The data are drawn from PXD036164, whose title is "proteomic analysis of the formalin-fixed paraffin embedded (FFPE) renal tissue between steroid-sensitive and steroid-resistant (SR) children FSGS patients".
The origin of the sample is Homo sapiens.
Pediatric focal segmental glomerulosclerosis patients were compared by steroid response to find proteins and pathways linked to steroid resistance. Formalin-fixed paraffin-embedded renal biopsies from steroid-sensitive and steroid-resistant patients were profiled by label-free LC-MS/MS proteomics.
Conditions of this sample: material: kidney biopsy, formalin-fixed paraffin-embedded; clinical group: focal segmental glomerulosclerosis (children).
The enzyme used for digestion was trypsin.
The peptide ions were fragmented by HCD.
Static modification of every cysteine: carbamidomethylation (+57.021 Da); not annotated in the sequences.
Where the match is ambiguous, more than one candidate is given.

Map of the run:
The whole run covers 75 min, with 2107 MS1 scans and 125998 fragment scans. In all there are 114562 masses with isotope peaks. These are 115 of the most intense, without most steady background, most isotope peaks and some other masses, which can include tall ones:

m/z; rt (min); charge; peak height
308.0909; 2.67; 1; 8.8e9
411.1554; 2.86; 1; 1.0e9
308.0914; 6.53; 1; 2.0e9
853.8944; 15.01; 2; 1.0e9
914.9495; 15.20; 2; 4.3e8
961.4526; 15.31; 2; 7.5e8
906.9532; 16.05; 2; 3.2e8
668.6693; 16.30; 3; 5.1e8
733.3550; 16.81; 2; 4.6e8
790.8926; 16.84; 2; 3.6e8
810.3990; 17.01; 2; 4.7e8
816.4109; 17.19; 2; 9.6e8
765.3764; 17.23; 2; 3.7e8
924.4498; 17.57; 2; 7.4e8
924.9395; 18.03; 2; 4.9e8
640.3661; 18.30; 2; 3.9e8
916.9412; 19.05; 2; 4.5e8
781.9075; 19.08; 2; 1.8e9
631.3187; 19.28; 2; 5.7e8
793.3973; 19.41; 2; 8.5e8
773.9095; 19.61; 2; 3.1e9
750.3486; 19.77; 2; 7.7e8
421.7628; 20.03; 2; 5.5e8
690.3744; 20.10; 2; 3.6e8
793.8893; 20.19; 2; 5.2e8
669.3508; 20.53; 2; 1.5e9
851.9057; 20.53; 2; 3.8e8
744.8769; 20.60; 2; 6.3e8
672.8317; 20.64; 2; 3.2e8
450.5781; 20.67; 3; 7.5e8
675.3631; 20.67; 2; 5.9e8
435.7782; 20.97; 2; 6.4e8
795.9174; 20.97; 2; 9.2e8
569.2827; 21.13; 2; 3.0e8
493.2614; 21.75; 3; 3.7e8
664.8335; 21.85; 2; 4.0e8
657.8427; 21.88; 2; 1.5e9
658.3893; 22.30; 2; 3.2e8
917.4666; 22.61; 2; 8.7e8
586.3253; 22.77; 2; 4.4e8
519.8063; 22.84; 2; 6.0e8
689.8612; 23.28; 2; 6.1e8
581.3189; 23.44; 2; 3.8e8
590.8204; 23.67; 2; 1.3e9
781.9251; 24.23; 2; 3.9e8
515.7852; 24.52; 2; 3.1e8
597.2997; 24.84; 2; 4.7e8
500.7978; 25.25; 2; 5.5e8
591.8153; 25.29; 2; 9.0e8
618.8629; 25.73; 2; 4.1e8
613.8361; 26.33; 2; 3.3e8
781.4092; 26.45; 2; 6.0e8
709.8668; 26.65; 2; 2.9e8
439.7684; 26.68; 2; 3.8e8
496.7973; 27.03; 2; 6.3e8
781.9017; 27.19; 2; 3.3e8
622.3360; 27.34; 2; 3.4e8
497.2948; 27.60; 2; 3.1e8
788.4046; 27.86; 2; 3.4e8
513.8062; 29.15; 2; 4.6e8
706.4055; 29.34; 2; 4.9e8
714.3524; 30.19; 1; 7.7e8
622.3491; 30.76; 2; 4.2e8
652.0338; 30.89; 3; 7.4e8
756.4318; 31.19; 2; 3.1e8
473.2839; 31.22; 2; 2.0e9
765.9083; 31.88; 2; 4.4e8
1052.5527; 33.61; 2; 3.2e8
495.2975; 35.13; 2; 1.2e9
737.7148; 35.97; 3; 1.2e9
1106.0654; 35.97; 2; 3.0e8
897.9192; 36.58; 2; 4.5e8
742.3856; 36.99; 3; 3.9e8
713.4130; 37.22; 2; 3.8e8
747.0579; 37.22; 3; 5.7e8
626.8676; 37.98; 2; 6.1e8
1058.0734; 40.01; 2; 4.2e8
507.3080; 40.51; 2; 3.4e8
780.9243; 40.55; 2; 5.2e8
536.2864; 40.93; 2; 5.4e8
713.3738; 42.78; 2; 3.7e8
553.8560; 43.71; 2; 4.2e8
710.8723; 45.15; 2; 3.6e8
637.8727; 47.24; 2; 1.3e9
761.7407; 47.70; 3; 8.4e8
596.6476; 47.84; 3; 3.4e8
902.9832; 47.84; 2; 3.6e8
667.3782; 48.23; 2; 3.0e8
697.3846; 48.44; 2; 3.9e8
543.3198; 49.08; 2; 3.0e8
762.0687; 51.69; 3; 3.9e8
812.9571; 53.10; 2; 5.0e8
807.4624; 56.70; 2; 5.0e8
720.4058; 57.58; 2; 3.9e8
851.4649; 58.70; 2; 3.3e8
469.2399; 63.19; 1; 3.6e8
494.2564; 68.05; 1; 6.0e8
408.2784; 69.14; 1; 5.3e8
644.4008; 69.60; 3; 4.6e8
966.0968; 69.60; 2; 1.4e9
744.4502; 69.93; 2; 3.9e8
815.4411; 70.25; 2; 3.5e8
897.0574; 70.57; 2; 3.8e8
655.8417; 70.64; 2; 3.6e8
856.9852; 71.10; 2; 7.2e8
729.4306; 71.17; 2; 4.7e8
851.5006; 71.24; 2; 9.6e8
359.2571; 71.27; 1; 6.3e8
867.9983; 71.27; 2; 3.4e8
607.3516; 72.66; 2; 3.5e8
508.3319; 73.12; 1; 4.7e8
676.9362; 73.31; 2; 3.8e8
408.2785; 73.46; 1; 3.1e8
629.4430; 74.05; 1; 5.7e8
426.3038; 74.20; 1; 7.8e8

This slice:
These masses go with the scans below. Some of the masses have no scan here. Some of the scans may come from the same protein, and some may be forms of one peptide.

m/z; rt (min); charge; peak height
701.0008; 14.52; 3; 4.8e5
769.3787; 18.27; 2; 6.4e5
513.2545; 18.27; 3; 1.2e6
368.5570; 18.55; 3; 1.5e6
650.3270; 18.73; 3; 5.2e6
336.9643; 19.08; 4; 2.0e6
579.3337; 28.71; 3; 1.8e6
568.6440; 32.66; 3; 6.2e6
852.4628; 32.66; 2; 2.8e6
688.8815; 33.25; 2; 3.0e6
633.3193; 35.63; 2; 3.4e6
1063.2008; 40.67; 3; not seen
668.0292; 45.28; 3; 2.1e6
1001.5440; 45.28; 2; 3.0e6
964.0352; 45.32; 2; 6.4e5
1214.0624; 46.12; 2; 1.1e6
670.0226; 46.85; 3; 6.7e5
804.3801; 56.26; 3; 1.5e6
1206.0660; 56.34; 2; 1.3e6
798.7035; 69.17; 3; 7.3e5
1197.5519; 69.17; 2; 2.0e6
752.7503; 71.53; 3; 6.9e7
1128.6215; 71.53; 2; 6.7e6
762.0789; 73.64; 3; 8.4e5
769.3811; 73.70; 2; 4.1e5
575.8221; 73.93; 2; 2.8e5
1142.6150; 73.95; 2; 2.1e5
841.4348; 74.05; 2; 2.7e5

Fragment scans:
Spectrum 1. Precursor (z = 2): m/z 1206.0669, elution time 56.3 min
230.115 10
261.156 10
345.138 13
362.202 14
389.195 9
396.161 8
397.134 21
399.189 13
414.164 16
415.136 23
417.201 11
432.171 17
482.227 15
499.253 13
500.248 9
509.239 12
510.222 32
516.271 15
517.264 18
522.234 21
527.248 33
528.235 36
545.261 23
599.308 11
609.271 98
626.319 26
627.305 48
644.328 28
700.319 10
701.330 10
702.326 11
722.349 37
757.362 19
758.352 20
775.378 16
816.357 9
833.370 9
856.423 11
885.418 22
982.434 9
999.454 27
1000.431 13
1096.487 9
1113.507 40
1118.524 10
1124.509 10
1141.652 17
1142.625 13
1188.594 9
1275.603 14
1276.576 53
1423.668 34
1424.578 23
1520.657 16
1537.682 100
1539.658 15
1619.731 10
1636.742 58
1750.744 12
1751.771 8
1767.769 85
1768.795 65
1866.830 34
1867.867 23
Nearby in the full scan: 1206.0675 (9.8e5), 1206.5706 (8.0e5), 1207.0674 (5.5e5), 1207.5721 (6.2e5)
Fragment ions:
261.16	y(2) +NK
362.20	y(3) +T
522.23	y(4) +C
609.27	y(5) +S
722.35	y(6) +I
885.42	y(7) +Y
999.45	y(8) +N
1113.51	y(9) +N
1276.58	y(10) +Y
1537.68	y(12) +NF
1636.74	y(13) +V
1767.77	y(14) +M
1866.83	y(15) +V
230.12	b(2) +QT
345.14	b(3) +D
432.17	b(4) +S
545.26	b(5) +L
644.33	b(6) +V
775.38	b(7) +M
982.43	y(8)-NH3
1096.49	y(9)-NH3
1520.66	y(12)-NH3
1619.73	y(13)-NH3
1750.74	y(14)-NH3
414.16	b(4)-H2O
527.25	b(5)-H2O
528.24	b(5)-NH3
626.32	b(6)-H2O
627.31	b(6)-NH3
757.36	b(7)-H2O
758.35	b(7)-NH3
856.42	b(8)-H2O
1118.52	b(10)-NH3
517.26	a(5)
417.20	int(TDSL)
Candidate peptides: {"QTDSLVMVNFYNNYISCTNK": 0.99}
Source protein: Dipeptidase 1 (DPEP1, P16444)

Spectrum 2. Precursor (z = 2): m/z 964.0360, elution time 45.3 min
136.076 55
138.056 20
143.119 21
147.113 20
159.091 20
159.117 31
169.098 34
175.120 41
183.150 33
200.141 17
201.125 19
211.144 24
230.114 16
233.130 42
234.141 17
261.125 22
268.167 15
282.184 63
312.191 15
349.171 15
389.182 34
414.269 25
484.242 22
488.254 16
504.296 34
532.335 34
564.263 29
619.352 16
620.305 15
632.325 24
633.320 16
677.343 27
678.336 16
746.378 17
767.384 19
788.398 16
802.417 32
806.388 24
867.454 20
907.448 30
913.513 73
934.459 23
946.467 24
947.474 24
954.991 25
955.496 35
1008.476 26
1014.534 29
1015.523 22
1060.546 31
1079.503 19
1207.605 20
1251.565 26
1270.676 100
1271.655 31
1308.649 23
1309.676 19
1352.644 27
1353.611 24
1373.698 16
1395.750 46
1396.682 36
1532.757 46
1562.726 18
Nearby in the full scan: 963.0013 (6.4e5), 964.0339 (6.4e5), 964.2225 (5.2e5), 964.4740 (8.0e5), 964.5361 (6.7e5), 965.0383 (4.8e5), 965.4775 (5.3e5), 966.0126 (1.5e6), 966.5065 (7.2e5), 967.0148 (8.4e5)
Fragment ions:
147.11	y(1) +K
632.33	y(6)
913.51	y(9) +PAL
1395.75	y(13)
1532.76	y(14) +H
169.10	b(2) +PA
282.18	b(3) +L
619.35	b(6) +LHS
1014.53	b(9) +TFF
955.50	parent-NH3 2+
Candidate peptides: {"PALLHSTFFPALQGAQTK": 0.35}
Source protein: Tryptophan--tRNA ligase, cytoplasmic (WARS1, P23381), if the peptide is right

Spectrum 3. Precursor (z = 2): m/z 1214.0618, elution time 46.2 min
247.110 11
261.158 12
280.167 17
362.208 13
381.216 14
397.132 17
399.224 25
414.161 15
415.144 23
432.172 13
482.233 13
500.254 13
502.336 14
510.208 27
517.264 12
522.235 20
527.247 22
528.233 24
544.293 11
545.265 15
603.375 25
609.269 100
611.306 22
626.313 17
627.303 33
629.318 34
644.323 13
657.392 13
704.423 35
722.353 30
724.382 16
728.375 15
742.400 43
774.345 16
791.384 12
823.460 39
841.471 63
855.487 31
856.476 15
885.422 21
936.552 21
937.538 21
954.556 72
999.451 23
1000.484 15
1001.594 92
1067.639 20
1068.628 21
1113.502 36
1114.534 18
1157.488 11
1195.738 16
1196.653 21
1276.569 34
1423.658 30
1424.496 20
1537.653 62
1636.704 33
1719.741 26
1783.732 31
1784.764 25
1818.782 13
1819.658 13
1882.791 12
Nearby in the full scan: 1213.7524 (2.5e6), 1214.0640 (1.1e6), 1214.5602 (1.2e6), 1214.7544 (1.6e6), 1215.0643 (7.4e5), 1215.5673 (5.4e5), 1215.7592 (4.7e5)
Compared with scan 1, the neutral mass is about 15.99 Da heavier. Recurring here: that scan's y(4), y(5), y(6), y(7), y(8), y(9), y(10) and y(12).
Fragment ions:
261.16	y(2) +NK
362.21	y(3) +T
522.24	y(4) +C
609.27	y(5) +S
722.35	y(6) +I
885.42	y(7) +Y
999.45	y(8) +N
1113.50	y(9) +N
1276.57	y(10) +Y
1423.66	y(11) +F
1537.65	y(12) +N
432.17	b(4)
545.27	b(5) +L
644.32	b(6) +V
414.16	b(4)-H2O
415.14	b(4)-NH3
527.25	b(5)-H2O
528.23	b(5)-NH3
626.31	b(6)-H2O
627.30	b(6)-NH3
774.35	b(7)-NH3
517.26	a(5)
Candidate peptides: {"QTDSLVM[Oxidation]VNFYNNYISCTNK": 0.99}
Source protein: Dipeptidase 1 (DPEP1, P16444)

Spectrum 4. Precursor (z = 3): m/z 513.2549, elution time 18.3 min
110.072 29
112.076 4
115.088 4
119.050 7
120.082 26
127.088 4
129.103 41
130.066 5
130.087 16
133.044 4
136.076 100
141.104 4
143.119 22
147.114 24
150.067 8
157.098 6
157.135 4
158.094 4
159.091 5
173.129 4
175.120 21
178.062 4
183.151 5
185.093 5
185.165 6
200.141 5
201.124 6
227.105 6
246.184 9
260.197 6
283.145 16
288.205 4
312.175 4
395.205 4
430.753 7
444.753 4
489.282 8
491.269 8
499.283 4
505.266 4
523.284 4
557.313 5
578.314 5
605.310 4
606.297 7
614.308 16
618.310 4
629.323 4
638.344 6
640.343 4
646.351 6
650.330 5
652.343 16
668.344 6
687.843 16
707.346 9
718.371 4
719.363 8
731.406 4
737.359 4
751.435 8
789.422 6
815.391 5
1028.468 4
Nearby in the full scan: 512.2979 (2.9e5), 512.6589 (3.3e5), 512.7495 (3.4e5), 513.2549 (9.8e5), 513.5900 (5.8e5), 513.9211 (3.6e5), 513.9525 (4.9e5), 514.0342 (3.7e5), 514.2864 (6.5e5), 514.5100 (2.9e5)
Fragment ions:
147.11	y(1) +K
260.20	y(2) +I
491.27	y(4) +CA
606.30	y(5) +D
707.35	y(6) +T
1028.47	y(9) +GTY
614.31	y(11) 2+ +GK[Methyl]
687.84	y(12) 2+ +F
668.34	b(6)
129.10	y(1)-H2O
130.09	y(1)-NH3
605.31	y(11)-H2O 2+
650.33	b(6)-H2O
283.15	a(2)
200.14	int(GK[Methyl])
120.08	immonium F
133.04	immonium C(cam)
136.08	immonium Y
Candidate peptides: {"YFGK[Methyl]GTYTDCAIK": 0.85}
Source protein: Collagen alpha-1(VI) chain (COL6A1, P12109)

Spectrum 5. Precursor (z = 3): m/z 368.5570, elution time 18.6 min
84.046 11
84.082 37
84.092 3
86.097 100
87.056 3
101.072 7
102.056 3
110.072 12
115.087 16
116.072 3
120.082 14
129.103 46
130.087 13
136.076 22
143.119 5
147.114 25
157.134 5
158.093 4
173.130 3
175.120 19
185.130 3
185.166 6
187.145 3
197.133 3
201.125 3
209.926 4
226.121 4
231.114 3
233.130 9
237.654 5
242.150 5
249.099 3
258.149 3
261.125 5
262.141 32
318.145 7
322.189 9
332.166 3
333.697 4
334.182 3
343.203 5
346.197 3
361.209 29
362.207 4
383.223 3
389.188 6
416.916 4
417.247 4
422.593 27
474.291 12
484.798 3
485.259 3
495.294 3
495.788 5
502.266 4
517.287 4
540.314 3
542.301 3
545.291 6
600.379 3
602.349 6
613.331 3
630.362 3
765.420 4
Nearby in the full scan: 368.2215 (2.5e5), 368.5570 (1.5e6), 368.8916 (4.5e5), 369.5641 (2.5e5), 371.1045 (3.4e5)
Fragment ions:
147.11	y(1) +K
262.14	y(2) +D
361.21	y(3) +V
474.29	y(4) +L
237.65	y(4) 2+
602.35	y(6) +GA
765.42	y(7) +Y
495.79	y(9) 2+ +KP
630.36	b(6)
129.10	y(1)-H2O
130.09	y(1)-NH3
343.20	y(3)-H2O
542.30	b(5)-NH3
613.33	b(6)-NH3
157.13	int(AL-CO)
185.13	int(AL)
233.13	int(PY-CO)
242.15	int(GAL)
261.13	int(PY)
318.15	int(PYG)
502.27	int(PYGAL)
84.08	immonium K-NH3
86.10	immonium L/I
136.08	immonium Y
Candidate peptides: {"LKPYGALVDK": 0.99}
Source protein: Collagen alpha-1(VI) chain (COL6A1, P12109)

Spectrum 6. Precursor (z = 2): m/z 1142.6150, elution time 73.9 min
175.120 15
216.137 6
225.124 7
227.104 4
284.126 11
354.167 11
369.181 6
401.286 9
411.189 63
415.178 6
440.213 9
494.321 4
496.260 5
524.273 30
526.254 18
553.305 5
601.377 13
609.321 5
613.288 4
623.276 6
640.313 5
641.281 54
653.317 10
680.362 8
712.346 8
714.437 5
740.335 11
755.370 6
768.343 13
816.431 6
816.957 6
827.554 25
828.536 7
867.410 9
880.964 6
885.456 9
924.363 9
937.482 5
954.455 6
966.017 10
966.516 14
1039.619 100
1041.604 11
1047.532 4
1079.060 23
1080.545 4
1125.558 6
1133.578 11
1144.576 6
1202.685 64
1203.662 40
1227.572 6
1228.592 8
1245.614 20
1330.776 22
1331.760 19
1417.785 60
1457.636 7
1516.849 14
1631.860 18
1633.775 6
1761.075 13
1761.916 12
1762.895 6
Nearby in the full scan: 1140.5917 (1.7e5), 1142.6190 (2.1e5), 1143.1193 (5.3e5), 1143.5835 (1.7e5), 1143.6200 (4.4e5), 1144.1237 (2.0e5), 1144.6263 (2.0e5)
Fragment ions:
175.12	y(1) +R
401.29	y(3) +LL
601.38	y(5) +AE
714.44	y(6) +I
1039.62	y(9) +PDL
1202.69	y(10) +Y
1330.78	y(11) +K
1417.79	y(12) +S
1516.85	y(13) +V
880.96	y(15) 2+ +ED
966.02	y(17) 2+ +GL
1079.06	y(19) 2+ +PE
225.12	b(2) +[Formyl]-VP
354.17	b(3) +E
411.19	b(4) +G
524.27	b(5) +L
653.32	b(6) +E
768.34	b(7) +D
867.41	b(8) +V
954.46	b(9) +S
1245.61	b(11) +KY
1227.57	b(11)-H2O
1228.59	b(11)-NH3
216.14	int(SK)
227.10	int(PE)
284.13	int(PEG)
526.25	int(PEGLE)
641.28	int(PEGLED)
966.52	y(17) 2+ iso1
Candidate peptides: {"[Formyl]-VPEGLEDVSKYPDLIAELLR": 0.90}
Source protein: Dipeptidase 1 (DPEP1, P16444)

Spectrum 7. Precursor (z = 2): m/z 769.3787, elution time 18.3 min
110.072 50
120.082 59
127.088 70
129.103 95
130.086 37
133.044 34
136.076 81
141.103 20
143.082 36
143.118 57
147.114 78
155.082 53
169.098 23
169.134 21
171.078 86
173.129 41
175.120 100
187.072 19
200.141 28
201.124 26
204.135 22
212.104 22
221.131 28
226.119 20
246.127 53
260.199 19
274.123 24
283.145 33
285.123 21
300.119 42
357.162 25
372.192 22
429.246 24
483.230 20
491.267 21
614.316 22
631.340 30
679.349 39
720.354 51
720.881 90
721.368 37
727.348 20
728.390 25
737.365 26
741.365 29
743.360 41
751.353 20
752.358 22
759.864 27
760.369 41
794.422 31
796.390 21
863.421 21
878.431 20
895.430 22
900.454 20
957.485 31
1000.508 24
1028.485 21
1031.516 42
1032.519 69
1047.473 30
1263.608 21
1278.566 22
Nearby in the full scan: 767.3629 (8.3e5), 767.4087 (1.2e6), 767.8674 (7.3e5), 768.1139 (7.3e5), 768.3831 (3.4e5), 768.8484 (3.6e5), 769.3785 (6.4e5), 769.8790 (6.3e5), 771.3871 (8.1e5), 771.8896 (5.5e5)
Fragment ions:
147.11	y(1) +K
260.20	y(2) +I
491.27	y(4) +CA
1028.49	y(9)
614.32	y(11) 2+ +GK[Methyl]
1047.47	b(9)
1278.57	b(11) +CA
129.10	y(1)-H2O
130.09	y(1)-NH3
283.15	a(2)
760.37	parent-H2O 2+
120.08	immonium F
133.04	immonium C(cam)
136.08	immonium Y
Candidate peptides: {"YFGK[Methyl]GTYTDCAIK": 0.35}
Source protein: Collagen alpha-1(VI) chain (COL6A1, P12109), if the peptide is right

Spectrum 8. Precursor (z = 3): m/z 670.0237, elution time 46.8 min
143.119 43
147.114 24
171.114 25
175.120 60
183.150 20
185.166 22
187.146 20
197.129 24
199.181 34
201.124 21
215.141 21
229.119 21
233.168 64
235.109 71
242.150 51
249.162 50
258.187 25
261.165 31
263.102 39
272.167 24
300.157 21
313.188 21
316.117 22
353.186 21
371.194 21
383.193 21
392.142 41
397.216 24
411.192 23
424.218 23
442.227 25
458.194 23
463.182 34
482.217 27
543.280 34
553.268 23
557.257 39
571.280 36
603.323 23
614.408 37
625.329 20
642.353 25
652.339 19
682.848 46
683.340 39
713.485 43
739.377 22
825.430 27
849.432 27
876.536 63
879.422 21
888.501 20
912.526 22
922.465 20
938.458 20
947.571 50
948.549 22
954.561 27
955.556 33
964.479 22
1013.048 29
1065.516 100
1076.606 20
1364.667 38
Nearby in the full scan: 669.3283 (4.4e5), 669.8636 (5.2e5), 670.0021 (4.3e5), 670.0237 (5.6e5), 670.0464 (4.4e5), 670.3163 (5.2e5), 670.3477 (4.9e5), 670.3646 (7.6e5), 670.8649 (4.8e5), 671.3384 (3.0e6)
Fragment ions:
175.12	y(1) +R
938.46	y(7)
1364.67	y(11)
682.85	y(11) 2+
739.38	y(12) 2+ +L
233.17	a(2)
Candidate peptides: {"LFVGNLPTDITEEDFK[Methyl]R": 0.20, "LFVGNLPTDITEE[Methyl]DFKR": 0.05, "LFVGNLPTDITE[Methyl]EDFKR": 0.05, "LFVGNLPTDITEED[Methyl]FKR": 0.05}
Source protein: Paraspeckle component 1 (PSPC1, Q8WXF1), if the peptide is right

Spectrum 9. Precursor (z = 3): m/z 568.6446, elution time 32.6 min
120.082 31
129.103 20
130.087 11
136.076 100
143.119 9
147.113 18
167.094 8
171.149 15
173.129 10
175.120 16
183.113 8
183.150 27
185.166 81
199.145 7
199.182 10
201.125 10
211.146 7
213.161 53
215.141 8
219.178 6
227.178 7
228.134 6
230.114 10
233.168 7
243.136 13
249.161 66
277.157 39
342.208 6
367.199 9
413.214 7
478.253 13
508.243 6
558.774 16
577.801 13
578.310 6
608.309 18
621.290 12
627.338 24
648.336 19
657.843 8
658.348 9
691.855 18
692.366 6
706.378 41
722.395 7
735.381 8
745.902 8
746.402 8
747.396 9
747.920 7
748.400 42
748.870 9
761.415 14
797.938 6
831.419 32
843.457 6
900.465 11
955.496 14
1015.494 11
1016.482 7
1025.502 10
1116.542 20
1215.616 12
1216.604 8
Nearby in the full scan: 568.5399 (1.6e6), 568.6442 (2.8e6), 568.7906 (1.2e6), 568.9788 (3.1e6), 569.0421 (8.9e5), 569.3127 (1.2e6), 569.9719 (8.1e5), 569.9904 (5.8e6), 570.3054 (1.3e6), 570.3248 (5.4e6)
Fragment ions:
147.11	y(1) +K
367.20	y(3) +GY
706.38	y(6) +PLE
900.47	y(8) +GH
1015.49	y(9) +D
1116.54	y(10) +T
558.77	y(10) 2+
1215.62	y(11) +V
608.31	y(11) 2+
657.84	y(12) 2+ +V
277.16	b(2) +YL
129.10	y(1)-H2O
130.09	y(1)-NH3
249.16	a(2)
136.08	immonium Y
658.35	y(12) 2+ iso1
Candidate peptides: {"YLIVVTDGHPLEGYK": 0.99}
Source protein: Collagen alpha-1(VI) chain (COL6A1, P12109)

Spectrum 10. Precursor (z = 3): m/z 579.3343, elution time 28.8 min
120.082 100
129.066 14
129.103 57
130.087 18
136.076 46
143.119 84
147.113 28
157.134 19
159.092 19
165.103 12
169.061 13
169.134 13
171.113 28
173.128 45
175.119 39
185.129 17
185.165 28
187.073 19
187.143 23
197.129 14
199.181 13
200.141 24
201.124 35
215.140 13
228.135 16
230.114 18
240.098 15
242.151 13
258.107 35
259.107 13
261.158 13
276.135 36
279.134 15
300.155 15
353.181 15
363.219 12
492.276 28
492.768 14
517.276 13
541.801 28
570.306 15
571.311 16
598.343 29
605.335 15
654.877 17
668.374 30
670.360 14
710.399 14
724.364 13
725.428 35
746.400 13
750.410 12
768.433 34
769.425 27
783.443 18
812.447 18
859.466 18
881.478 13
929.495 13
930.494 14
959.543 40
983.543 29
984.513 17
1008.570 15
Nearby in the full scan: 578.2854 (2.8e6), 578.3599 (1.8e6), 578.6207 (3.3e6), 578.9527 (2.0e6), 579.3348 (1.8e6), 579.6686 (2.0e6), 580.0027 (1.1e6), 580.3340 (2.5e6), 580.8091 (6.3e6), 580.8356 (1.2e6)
Fragment ions:
147.11	y(1) +K
261.16	y(2) +N
983.54	y(9)
492.28	y(9) 2+
541.80	y(10) 2+ +V
598.34	y(11) 2+ +L
654.88	y(12) 2+ +L
783.44	y(14) 2+ +EQ
171.11	b(2) +GL
300.16	b(3) +E
129.10	y(1)-H2O
130.09	y(1)-NH3
710.40	y(13)-NH3 2+
143.12	a(2)
Candidate peptides: {"GLEQLLVGGSHLK[Methyl]ENK": 0.45, "GLEQLLVGGSHLKE[Methyl]NK": 0.15}
Source protein: Collagen alpha-1(VI) chain (COL6A1, P12109), if the peptide is right

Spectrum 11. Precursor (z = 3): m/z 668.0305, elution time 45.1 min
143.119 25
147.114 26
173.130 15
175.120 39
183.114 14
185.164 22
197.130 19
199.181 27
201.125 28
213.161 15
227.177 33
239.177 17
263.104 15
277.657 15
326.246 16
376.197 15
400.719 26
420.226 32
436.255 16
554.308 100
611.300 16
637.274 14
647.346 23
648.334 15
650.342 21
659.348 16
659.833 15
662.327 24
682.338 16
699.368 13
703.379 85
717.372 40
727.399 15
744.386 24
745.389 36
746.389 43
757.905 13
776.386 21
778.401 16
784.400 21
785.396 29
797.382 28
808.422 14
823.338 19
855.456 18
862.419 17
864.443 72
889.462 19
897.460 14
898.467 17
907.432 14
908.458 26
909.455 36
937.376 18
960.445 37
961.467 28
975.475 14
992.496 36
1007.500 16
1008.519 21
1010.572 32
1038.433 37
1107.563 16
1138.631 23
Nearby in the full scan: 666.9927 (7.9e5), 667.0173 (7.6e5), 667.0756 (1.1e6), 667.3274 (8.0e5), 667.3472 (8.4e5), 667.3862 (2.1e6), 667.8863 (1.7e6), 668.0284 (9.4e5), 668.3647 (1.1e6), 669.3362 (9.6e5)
Fragment ions:
175.12	y(1) +R
554.31	y(5)
277.66	y(5) 2+
717.37	y(6) +Y
864.44	y(7) +F
992.50	y(8) +Q
650.34	y(11) 2+ +PPL
703.38	b(8)
1010.57	b(11) +PPL
1138.63	b(12) +Q
975.48	y(8)-NH3
420.23	int(PPGPA)
436.26	int(PPLQ)
746.39	int(PPLQFY)
Candidate peptides: {"SPVPPGPAPPLQFYPQGPR": 0.90}
Source protein: Amine oxidase [copper-containing] 3 (AOC3, Q16853)

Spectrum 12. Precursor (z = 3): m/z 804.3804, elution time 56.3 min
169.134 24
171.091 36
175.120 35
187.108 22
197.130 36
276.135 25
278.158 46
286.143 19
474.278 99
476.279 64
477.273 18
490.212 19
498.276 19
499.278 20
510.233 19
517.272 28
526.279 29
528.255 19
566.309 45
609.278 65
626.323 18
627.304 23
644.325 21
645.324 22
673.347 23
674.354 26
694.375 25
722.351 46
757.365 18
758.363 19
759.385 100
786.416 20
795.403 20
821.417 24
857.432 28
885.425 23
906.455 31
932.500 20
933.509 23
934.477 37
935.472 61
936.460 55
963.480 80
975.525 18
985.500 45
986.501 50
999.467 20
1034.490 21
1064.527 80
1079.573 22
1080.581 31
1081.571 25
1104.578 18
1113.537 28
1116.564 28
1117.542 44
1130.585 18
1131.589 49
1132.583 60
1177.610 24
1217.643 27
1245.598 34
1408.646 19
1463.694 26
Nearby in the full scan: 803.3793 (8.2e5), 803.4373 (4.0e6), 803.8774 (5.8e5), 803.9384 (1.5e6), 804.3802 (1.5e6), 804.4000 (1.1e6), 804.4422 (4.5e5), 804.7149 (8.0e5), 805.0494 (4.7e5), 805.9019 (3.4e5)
The same neutral mass as scan 1, at another charge and at about the same time. Shared peaks include scan 1's b(6), y(5), y(6), y(7) and y(8).
Fragment ions:
609.28	y(5)
722.35	y(6) +I
885.43	y(7) +Y
999.47	y(8) +N
644.33	b(6)
626.32	b(6)-H2O
627.30	b(6)-NH3
757.37	b(7)-H2O
857.43	b(8)-NH3
1117.54	b(10)-H2O
Candidate peptides: {"QTDSLVMVNFYNNYISCTNK": 0.90}
Source protein: Dipeptidase 1 (DPEP1, P16444)

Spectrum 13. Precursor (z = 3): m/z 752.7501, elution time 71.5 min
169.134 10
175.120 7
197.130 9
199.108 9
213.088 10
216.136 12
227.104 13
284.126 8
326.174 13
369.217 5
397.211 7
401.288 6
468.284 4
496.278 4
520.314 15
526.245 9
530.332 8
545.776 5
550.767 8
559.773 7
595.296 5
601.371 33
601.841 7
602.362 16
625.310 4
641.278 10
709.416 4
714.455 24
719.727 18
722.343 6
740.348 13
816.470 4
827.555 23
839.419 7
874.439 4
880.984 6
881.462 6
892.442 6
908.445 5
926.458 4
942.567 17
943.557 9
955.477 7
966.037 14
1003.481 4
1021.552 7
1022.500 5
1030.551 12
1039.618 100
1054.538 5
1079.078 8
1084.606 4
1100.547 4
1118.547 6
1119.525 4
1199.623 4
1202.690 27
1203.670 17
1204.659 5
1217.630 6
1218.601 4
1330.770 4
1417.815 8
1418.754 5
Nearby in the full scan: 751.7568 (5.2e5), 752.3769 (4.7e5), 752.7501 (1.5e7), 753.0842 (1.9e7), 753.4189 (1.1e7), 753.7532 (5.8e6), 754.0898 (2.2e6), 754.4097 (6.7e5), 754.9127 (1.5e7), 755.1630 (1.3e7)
Relative to scan 6, the neutral mass is about 27.99 Da lighter. The peaks in common include that scan's y(5), y(9), y(10), y(11), y(12), y(15) 2+, y(17) 2+ and y(19) 2+. Shifted by that mass: that scan's b(3) to 326.17, b(5) to 496.28, b(7) to 740.35, b(8) to 839.42, b(9) to 926.46.
Fragment ions:
175.12	y(1) +R
401.29	y(3) +LL
530.33	y(4) +E
601.37	y(5) +A
714.46	y(6) +I
827.56	y(7) +L
942.57	y(8) +D
1039.62	y(9) +P
520.31	y(9) 2+
1202.69	y(10) +Y
601.84	y(10) 2+
1330.77	y(11) +K
1417.82	y(12) +S
709.42	y(12) 2+
816.47	y(14) 2+ +DV
880.98	y(15) 2+ +E
966.04	y(17) 2+ +GL
1030.55	y(18) 2+ +E
1079.08	y(19) 2+ +P
719.73	y(19) 3+
197.13	b(2) +VP
326.17	b(3) +E
496.28	b(5) +GL
625.31	b(6) +E
740.35	b(7) +D
839.42	b(8) +V
926.46	b(9) +S
1054.54	b(10) +K
1217.63	b(11) +Y
1021.55	y(18)-H2O 2+
722.34	b(7)-H2O
908.45	b(9)-H2O
1199.62	b(11)-H2O
169.13	a(2)
468.28	a(5)
199.11	int(PE-CO)
213.09	int(PD)
216.14	int(SK)
227.10	int(PE)
284.13	int(PEG)
397.21	int(PEGL)
641.28	int(PEGLED)
Candidate peptides: {"VPEGLEDVSKYPDLIAELLR": 0.99}
Source protein: Dipeptidase 1 (DPEP1, P16444)

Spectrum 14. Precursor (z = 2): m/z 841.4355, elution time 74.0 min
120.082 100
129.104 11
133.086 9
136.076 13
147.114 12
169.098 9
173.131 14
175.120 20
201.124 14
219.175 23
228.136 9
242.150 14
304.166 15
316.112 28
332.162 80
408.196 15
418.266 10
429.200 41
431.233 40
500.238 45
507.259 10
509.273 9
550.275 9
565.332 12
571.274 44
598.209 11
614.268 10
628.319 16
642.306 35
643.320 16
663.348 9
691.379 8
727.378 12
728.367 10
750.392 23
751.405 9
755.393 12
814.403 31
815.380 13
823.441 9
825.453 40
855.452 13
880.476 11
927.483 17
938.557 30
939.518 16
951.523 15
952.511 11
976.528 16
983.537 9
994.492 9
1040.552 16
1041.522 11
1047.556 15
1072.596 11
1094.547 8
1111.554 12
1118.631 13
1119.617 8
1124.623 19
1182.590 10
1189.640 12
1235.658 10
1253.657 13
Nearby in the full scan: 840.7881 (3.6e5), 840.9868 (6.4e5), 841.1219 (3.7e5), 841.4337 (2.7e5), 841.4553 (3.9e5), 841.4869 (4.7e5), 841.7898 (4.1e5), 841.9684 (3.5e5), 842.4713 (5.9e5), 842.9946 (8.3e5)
Fragment ions:
175.12	y(1) +R
304.17	y(2) +E
614.27	y(4) +YM[Oxidation]
1040.55	y(8)
1253.66	y(11) +AAA
316.11	b(3) +[Formyl]-SAE
429.20	b(4) +L
500.24	b(5) +A
571.27	b(6) +A
642.31	b(7) +A
755.39	b(8) +L
663.35	y(5)-CH4SO
1094.55	y(9)-NH3
1118.63	y(10)-CH4SO
1235.66	y(11)-H2O
136.08	immonium Y
Candidate peptides: {"[Formyl]-SAELAAALLSIYM[Oxidation]ER": 0.90}
Source protein: Extended synaptotagmin-1 (ESYT1, Q9BSJ8)

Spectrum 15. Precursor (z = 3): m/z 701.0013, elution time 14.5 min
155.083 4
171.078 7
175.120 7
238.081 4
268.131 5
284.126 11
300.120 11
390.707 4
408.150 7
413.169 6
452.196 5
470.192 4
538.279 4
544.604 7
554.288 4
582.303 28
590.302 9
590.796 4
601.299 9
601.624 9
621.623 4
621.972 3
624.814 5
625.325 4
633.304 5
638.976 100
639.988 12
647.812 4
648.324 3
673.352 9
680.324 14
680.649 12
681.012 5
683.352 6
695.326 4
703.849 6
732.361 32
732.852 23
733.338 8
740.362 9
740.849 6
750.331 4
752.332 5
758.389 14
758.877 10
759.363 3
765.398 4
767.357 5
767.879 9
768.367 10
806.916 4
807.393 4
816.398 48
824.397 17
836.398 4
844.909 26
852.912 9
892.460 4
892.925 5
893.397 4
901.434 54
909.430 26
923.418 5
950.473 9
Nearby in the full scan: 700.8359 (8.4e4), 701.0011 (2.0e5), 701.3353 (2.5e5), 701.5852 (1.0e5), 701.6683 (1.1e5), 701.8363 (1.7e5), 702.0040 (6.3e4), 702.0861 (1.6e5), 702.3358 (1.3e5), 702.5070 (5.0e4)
Fragment ions:
758.88	y(15) 2+
844.91	y(17) 2+ +AT
413.17	b(4)
300.12	y(3)-H2O
836.40	y(17)-NH3 2+
740.85	b(16)-H2O 2+
695.33	parent-NH3 3+
Candidate peptides: {"Q[Deamidated]PDAATAGSLPTKGDSWVDPS": 0.35}
Source protein: Atypical kinase COQ8B, mitochondrial (COQ8B, Q96D53), if the peptide is right

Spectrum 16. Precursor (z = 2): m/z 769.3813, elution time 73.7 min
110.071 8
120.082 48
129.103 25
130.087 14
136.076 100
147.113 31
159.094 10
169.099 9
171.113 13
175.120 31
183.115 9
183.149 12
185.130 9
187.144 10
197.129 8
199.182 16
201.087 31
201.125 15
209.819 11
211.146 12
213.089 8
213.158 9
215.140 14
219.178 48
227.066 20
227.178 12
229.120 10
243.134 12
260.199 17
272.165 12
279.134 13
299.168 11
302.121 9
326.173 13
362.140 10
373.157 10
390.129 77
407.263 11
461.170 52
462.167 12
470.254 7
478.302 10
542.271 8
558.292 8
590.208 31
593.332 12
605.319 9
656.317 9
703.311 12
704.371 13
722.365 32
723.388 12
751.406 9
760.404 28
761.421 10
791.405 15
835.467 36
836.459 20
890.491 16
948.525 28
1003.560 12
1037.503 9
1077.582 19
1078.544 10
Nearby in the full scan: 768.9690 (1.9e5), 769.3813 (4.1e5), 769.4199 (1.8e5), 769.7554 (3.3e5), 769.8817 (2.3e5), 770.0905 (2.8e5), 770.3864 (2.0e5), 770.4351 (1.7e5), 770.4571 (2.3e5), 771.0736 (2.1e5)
Fragment ions:
147.11	y(1) +K
260.20	y(2) +L
407.26	y(3) +F
478.30	y(4) +A
593.33	y(5) +D
722.37	y(6) +E
835.47	y(7) +L
948.53	y(8) +L
1077.58	y(9) +E
227.07	b(2) +EN[Ammonia-loss]
390.13	b(3) +Y
461.17	b(4) +A
590.21	b(5) +E
129.10	y(1)-H2O
130.09	y(1)-NH3
704.37	y(6)-H2O
362.14	a(3)
199.18	int(LL-CO)
201.09	int(AE)
215.14	int(EL-CO)
227.18	int(LL)
243.13	int(EL)
120.08	immonium F
136.08	immonium Y
Candidate peptides: {"EN[Ammonia-loss]YAELLEDAFLK": 0.70}
Source protein: Collagen alpha-1(VI) chain (COL6A1, P12109), if the peptide is right

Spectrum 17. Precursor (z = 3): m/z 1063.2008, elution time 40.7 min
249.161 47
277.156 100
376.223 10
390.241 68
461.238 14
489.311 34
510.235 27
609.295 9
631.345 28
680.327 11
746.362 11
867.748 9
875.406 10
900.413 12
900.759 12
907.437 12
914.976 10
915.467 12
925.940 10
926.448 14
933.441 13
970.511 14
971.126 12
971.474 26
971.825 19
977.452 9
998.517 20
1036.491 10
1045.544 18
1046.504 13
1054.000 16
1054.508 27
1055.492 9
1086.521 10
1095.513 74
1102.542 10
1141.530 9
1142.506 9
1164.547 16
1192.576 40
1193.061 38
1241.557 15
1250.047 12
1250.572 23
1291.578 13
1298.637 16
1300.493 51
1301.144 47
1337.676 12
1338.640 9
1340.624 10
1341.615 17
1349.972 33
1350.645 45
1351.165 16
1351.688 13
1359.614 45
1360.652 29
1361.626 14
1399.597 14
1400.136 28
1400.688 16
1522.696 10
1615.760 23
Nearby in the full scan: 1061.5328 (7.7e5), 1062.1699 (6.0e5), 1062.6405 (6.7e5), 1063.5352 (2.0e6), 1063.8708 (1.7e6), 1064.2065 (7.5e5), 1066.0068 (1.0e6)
Fragment ions:
461.24	y(4)
631.35	y(6) +AV
746.36	y(7) +D
875.41	y(8) +E
1102.54	y(11) +GGL
1359.61	y(13) +PC
680.33	y(13) 2+
925.94	y(17) 2+
1095.51	y(20) 2+ +PLE
1192.58	y(22) 2+ +GH
277.16	b(2) +YL
390.24	b(3) +I
489.31	b(4) +V
998.52	b(9)
914.98	b(16) 2+
971.47	y(9)-NH3
1341.62	y(13)-H2O
1086.52	y(20)-H2O 2+
1241.56	y(23)-NH3 2+
1291.58	y(24)-H2O 2+
249.16	a(2)
926.45	y(17) 2+ iso1
Candidate peptides: {"YLIVVTDGHPLEGYK[Methyl]EPCGGLEDAVNEAK": 0.25, "YLIVVTDGHPLEGYKE[Methyl]PCGGLEDAVNEAK": 0.10}
Source protein: Collagen alpha-1(VI) chain (COL6A1, P12109), if the peptide is right

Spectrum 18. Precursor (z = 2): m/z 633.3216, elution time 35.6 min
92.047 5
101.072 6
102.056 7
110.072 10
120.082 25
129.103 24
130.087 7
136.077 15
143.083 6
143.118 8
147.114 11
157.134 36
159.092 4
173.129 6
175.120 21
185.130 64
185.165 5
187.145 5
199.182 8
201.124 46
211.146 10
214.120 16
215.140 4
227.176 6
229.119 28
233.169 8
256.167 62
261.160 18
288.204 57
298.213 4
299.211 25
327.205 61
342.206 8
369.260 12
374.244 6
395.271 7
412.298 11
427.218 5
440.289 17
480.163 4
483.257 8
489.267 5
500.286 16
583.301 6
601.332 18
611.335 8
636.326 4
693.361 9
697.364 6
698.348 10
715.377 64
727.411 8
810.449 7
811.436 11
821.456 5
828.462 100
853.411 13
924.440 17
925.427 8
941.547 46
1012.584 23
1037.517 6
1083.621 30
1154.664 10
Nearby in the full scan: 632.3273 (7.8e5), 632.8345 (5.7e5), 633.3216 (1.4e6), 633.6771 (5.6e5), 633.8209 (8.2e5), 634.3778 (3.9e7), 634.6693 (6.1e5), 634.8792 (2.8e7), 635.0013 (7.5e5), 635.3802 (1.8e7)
Fragment ions:
147.11	y(1) +K
261.16	y(2) +N
374.24	y(3) +I
489.27	y(4) +D
636.33	y(5) +F
693.36	y(6) +G
924.44	y(8) +AC
1037.52	y(9) +I
229.12	b(2) +DI
342.21	b(3) +I
129.10	y(1)-H2O
130.09	y(1)-NH3
201.12	a(2)
120.08	immonium F
Candidate peptides: {"DIIACGFDINK": 0.99}
Source protein: Tryptophan--tRNA ligase, cytoplasmic (WARS1, P23381)

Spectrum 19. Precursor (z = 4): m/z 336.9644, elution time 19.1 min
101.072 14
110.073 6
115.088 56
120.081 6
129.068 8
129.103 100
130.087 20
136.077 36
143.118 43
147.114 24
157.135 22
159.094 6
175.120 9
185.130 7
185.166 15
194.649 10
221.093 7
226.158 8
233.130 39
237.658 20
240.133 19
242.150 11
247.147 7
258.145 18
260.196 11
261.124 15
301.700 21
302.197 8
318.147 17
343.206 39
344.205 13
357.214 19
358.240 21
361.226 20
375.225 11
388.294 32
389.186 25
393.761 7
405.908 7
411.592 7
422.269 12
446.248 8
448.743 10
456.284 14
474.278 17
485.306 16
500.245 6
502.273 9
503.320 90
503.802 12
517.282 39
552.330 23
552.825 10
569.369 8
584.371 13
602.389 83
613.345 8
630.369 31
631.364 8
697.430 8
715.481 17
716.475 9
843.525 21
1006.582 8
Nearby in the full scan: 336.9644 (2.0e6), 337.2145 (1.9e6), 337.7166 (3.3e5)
Compared with scan 5, the neutral mass is about 241.18 Da heavier. Recurring here: scan 5's b(6) and y(1). Moved by the same mass, divided by the ion's charge: scan 5's y(2) to 503.32 (y(4) here), y(3) to 602.39 (y(5) here), y(4) to 715.48 (y(6) here), y(4) 2+ to 358.24 (y(6) 2+ here), y(6) to 843.53 (y(8) here).
Fragment ions:
147.11	y(1) +K
388.29	y(3) +K[Methyl]V
194.65	y(3) 2+
503.32	y(4) +D
602.39	y(5) +V
301.70	y(5) 2+
715.48	y(6) +L
358.24	y(6) 2+
393.76	y(7) 2+ +A
843.53	y(8) +G
422.27	y(8) 2+
1006.58	y(9) +Y
503.80	y(9) 2+
552.33	y(10) 2+ +P
630.37	b(6)
129.10	y(1)-H2O
130.09	y(1)-NH3
485.31	y(4)-H2O
584.37	y(5)-H2O
613.35	b(6)-NH3
242.15	int(GAL)
318.15	int(PYG)
357.21	int(VDK[Methyl])
389.19	int(PYGA)
456.28	int(VDK[Methyl]V)
136.08	immonium Y
Candidate peptides: {"LKPYGALVDK[Methyl]VK": 0.75}
Source protein: Collagen alpha-1(VI) chain (COL6A1, P12109), if the peptide is right

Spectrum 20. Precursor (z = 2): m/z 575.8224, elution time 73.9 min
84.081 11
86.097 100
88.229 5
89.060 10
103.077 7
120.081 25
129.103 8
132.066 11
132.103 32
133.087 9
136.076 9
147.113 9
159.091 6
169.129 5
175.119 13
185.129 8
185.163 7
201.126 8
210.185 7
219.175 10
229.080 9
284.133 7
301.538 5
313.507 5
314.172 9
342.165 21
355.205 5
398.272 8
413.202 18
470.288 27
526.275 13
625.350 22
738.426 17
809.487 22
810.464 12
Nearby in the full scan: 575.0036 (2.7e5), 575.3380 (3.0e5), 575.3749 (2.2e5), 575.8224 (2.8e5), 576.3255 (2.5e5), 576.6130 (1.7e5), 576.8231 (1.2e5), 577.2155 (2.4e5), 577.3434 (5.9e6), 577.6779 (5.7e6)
Fragment ions:
175.12	y(1) +R
526.28	y(4) +FFG
738.43	y(6) +IV
229.08	b(2) +[Formyl]-EA
342.17	b(3) +L
413.20	b(4) +A
625.35	b(6) +IV
314.17	a(3)
185.13	int(AL)
86.10	immonium L/I
120.08	immonium F
Candidate peptides: {"[Formyl]-EALAIVFFGR": 0.90}
Source protein: Amine oxidase [copper-containing] 3 (AOC3, Q16853)

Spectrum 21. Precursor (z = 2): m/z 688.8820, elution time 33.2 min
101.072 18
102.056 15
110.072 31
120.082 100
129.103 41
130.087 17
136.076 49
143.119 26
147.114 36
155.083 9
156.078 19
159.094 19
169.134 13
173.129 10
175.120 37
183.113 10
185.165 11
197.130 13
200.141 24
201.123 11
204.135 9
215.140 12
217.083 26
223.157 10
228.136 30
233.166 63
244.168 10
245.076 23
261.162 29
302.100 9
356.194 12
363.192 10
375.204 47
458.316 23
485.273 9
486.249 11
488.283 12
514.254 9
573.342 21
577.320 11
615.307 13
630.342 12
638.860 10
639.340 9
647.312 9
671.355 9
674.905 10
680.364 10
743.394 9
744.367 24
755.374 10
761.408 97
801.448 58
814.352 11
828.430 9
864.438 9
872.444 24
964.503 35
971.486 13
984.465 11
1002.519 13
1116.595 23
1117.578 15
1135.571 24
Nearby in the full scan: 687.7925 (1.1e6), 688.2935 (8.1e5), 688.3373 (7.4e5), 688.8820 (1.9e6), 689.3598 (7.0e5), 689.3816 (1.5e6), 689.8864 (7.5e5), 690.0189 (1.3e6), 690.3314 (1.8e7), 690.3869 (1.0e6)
Fragment ions:
147.11	y(1) +K
363.19	y(3) +TD
577.32	y(5) +TL
761.41	y(7) +PS
1116.60	y(10) +NLQ
261.16	b(2) +FI
375.20	b(3) +N
488.28	b(4) +L
129.10	y(1)-H2O
130.09	y(1)-NH3
743.39	y(7)-H2O
872.44	y(8)-NH3
233.17	a(2)
680.36	parent-NH3 2+
356.19	int(NLQ)
101.07	immonium Q
120.08	immonium F
Candidate peptides: {"FINLQPSTLTDK": 0.99}
Source protein: Outer mitochondrial transmembrane helix translocase (ATAD1, Q8NBU5)

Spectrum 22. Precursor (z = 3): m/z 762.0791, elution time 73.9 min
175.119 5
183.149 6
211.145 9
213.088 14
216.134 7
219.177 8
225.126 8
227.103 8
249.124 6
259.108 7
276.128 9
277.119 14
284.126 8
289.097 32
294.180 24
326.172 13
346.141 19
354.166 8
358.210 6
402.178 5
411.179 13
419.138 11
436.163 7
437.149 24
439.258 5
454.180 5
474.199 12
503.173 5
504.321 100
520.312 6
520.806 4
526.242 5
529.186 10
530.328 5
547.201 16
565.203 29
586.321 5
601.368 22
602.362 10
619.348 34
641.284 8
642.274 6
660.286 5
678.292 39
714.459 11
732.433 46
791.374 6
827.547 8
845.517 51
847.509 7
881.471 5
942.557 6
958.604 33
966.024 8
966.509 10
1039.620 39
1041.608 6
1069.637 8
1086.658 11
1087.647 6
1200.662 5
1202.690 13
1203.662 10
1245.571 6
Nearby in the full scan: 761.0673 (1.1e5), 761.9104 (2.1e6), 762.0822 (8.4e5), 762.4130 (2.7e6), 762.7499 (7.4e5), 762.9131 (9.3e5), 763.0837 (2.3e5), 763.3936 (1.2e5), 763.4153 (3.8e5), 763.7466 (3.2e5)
The same neutral mass as scan 6, at another charge and at about the same time. The peaks in common include scan 6's b(2), b(3), b(4), y(1), y(5), y(9), y(10) and y(17) 2+.
Fragment ions:
175.12	y(1) +R
530.33	y(4) +ELL
601.37	y(5) +A
714.46	y(6) +I
827.55	y(7) +L
942.56	y(8) +D
1039.62	y(9) +P
520.31	y(9) 2+
1202.69	y(10) +Y
966.02	y(17) 2+
225.13	b(2) +[Formyl]-VP
354.17	b(3) +E
411.18	b(4) +G
326.17	a(3)
Candidate peptides: {"[Formyl]-VPEGLEDVSKYPDLIAELLR": 0.85}
Source protein: Dipeptidase 1 (DPEP1, P16444)

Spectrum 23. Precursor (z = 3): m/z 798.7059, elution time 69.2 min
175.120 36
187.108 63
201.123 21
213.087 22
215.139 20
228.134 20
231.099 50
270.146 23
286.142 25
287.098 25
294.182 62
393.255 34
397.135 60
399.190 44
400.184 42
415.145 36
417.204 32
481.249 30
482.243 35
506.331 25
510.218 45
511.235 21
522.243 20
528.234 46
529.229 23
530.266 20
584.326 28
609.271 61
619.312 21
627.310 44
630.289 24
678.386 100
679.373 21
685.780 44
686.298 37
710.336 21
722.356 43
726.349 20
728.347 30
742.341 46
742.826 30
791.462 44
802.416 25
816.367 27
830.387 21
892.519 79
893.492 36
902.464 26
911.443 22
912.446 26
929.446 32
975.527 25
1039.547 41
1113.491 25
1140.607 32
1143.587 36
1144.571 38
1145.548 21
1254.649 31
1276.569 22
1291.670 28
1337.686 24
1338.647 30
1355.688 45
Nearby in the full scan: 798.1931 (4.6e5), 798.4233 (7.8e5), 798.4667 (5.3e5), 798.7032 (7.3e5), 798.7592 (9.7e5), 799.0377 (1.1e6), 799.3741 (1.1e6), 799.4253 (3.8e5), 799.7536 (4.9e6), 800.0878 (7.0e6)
Against scan 1, this peptide measures about 17.02 Da lighter. The peaks in common include scan 1's y(4), y(5), y(6), y(9) and y(10). Shifted by that mass: scan 1's b(2) to 213.09, b(4) to 415.15, b(5) to 528.23, b(6) to 627.31.
Fragment ions:
522.24	y(4)
609.27	y(5) +S
722.36	y(6) +I
1113.49	y(9) +NNY
1276.57	y(10) +Y
213.09	b(2) +[Gln->pyro-Glu]-QT
415.15	b(4) +DS
528.23	b(5) +L
627.31	b(6) +V
630.29	y(10)-NH3 2+
397.14	b(4)-H2O
510.22	b(5)-H2O
Candidate peptides: {"[Gln->pyro-Glu]-QTDSLVMVNFYNNYISCTNK": 0.90}
Source protein: Dipeptidase 1 (DPEP1, P16444)

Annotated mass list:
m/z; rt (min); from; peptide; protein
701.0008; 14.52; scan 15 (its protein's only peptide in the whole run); Q[Deamidated]PDAATAGSLPTKGDSWVDPS (only a guess); COQ8B, if the peptide is right (rests on one peptide)
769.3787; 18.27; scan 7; YFGK[Methyl]GTYTDCAIK (only a guess); COL6A1, if the peptide is right
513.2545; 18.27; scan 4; YFGK[Methyl]GTYTDCAIK; COL6A1
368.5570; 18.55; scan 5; LKPYGALVDK; COL6A1
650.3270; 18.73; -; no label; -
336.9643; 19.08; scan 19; LKPYGALVDK[Methyl]VK (uncertain); COL6A1, if the peptide is right
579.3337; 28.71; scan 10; GLEQLLVGGSHLK[Methyl]ENK (only a guess); COL6A1, if the peptide is right
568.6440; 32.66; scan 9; YLIVVTDGHPLEGYK; COL6A1
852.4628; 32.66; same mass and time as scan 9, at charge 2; YLIVVTDGHPLEGYK; COL6A1
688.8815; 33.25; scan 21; FINLQPSTLTDK; ATAD1
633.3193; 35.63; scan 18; DIIACGFDINK; WARS1
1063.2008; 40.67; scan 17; YLIVVTDGHPLEGYK[Methyl]EPCGGLEDAVNEAK (only a guess); COL6A1, if the peptide is right
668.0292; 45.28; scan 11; SPVPPGPAPPLQFYPQGPR; AOC3
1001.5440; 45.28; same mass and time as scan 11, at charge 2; SPVPPGPAPPLQFYPQGPR; AOC3
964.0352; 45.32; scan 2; PALLHSTFFPALQGAQTK (only a guess); WARS1, if the peptide is right
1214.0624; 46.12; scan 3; QTDSLVM[Oxidation]VNFYNNYISCTNK; DPEP1
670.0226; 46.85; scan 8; LFVGNLPTDITEEDFK[Methyl]R (only a guess); PSPC1, if the peptide is right
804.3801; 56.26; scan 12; QTDSLVMVNFYNNYISCTNK; DPEP1
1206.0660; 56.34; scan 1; QTDSLVMVNFYNNYISCTNK; DPEP1
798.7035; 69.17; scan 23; [Gln->pyro-Glu]-QTDSLVMVNFYNNYISCTNK; DPEP1
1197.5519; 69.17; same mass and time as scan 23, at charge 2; [Gln->pyro-Glu]-QTDSLVMVNFYNNYISCTNK; DPEP1
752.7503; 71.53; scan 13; VPEGLEDVSKYPDLIAELLR; DPEP1
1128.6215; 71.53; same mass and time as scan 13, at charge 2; VPEGLEDVSKYPDLIAELLR; DPEP1
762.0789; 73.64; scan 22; [Formyl]-VPEGLEDVSKYPDLIAELLR; DPEP1
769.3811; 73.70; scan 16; EN[Ammonia-loss]YAELLEDAFLK (uncertain); COL6A1, if the peptide is right
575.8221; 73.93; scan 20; [Formyl]-EALAIVFFGR; AOC3
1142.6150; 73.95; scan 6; [Formyl]-VPEGLEDVSKYPDLIAELLR; DPEP1
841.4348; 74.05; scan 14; [Formyl]-SAELAAALLSIYM[Oxidation]ER; ESYT1

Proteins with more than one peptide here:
- Scans 1, 3, 6, 12, 13, 22 and 23: 2 peptides of Dipeptidase 1 (DPEP1, P16444). These scans cover residues 258-277 and 311-330 of its 411 residues.
- Scans 4, 5 and 9: 3 peptides of Collagen alpha-1(VI) chain (COL6A1, P12109). These scans cover residues 52-61, 122-134 and 152-166 of its 1028 residues. Scans 7, 10, 16, 17 and 19 may belong here too.
- Scans 11 and 20: 2 peptides of Amine oxidase [copper-containing] 3 (AOC3, Q16853). These scans cover residues 123-132 and 304-322 of its 763 residues.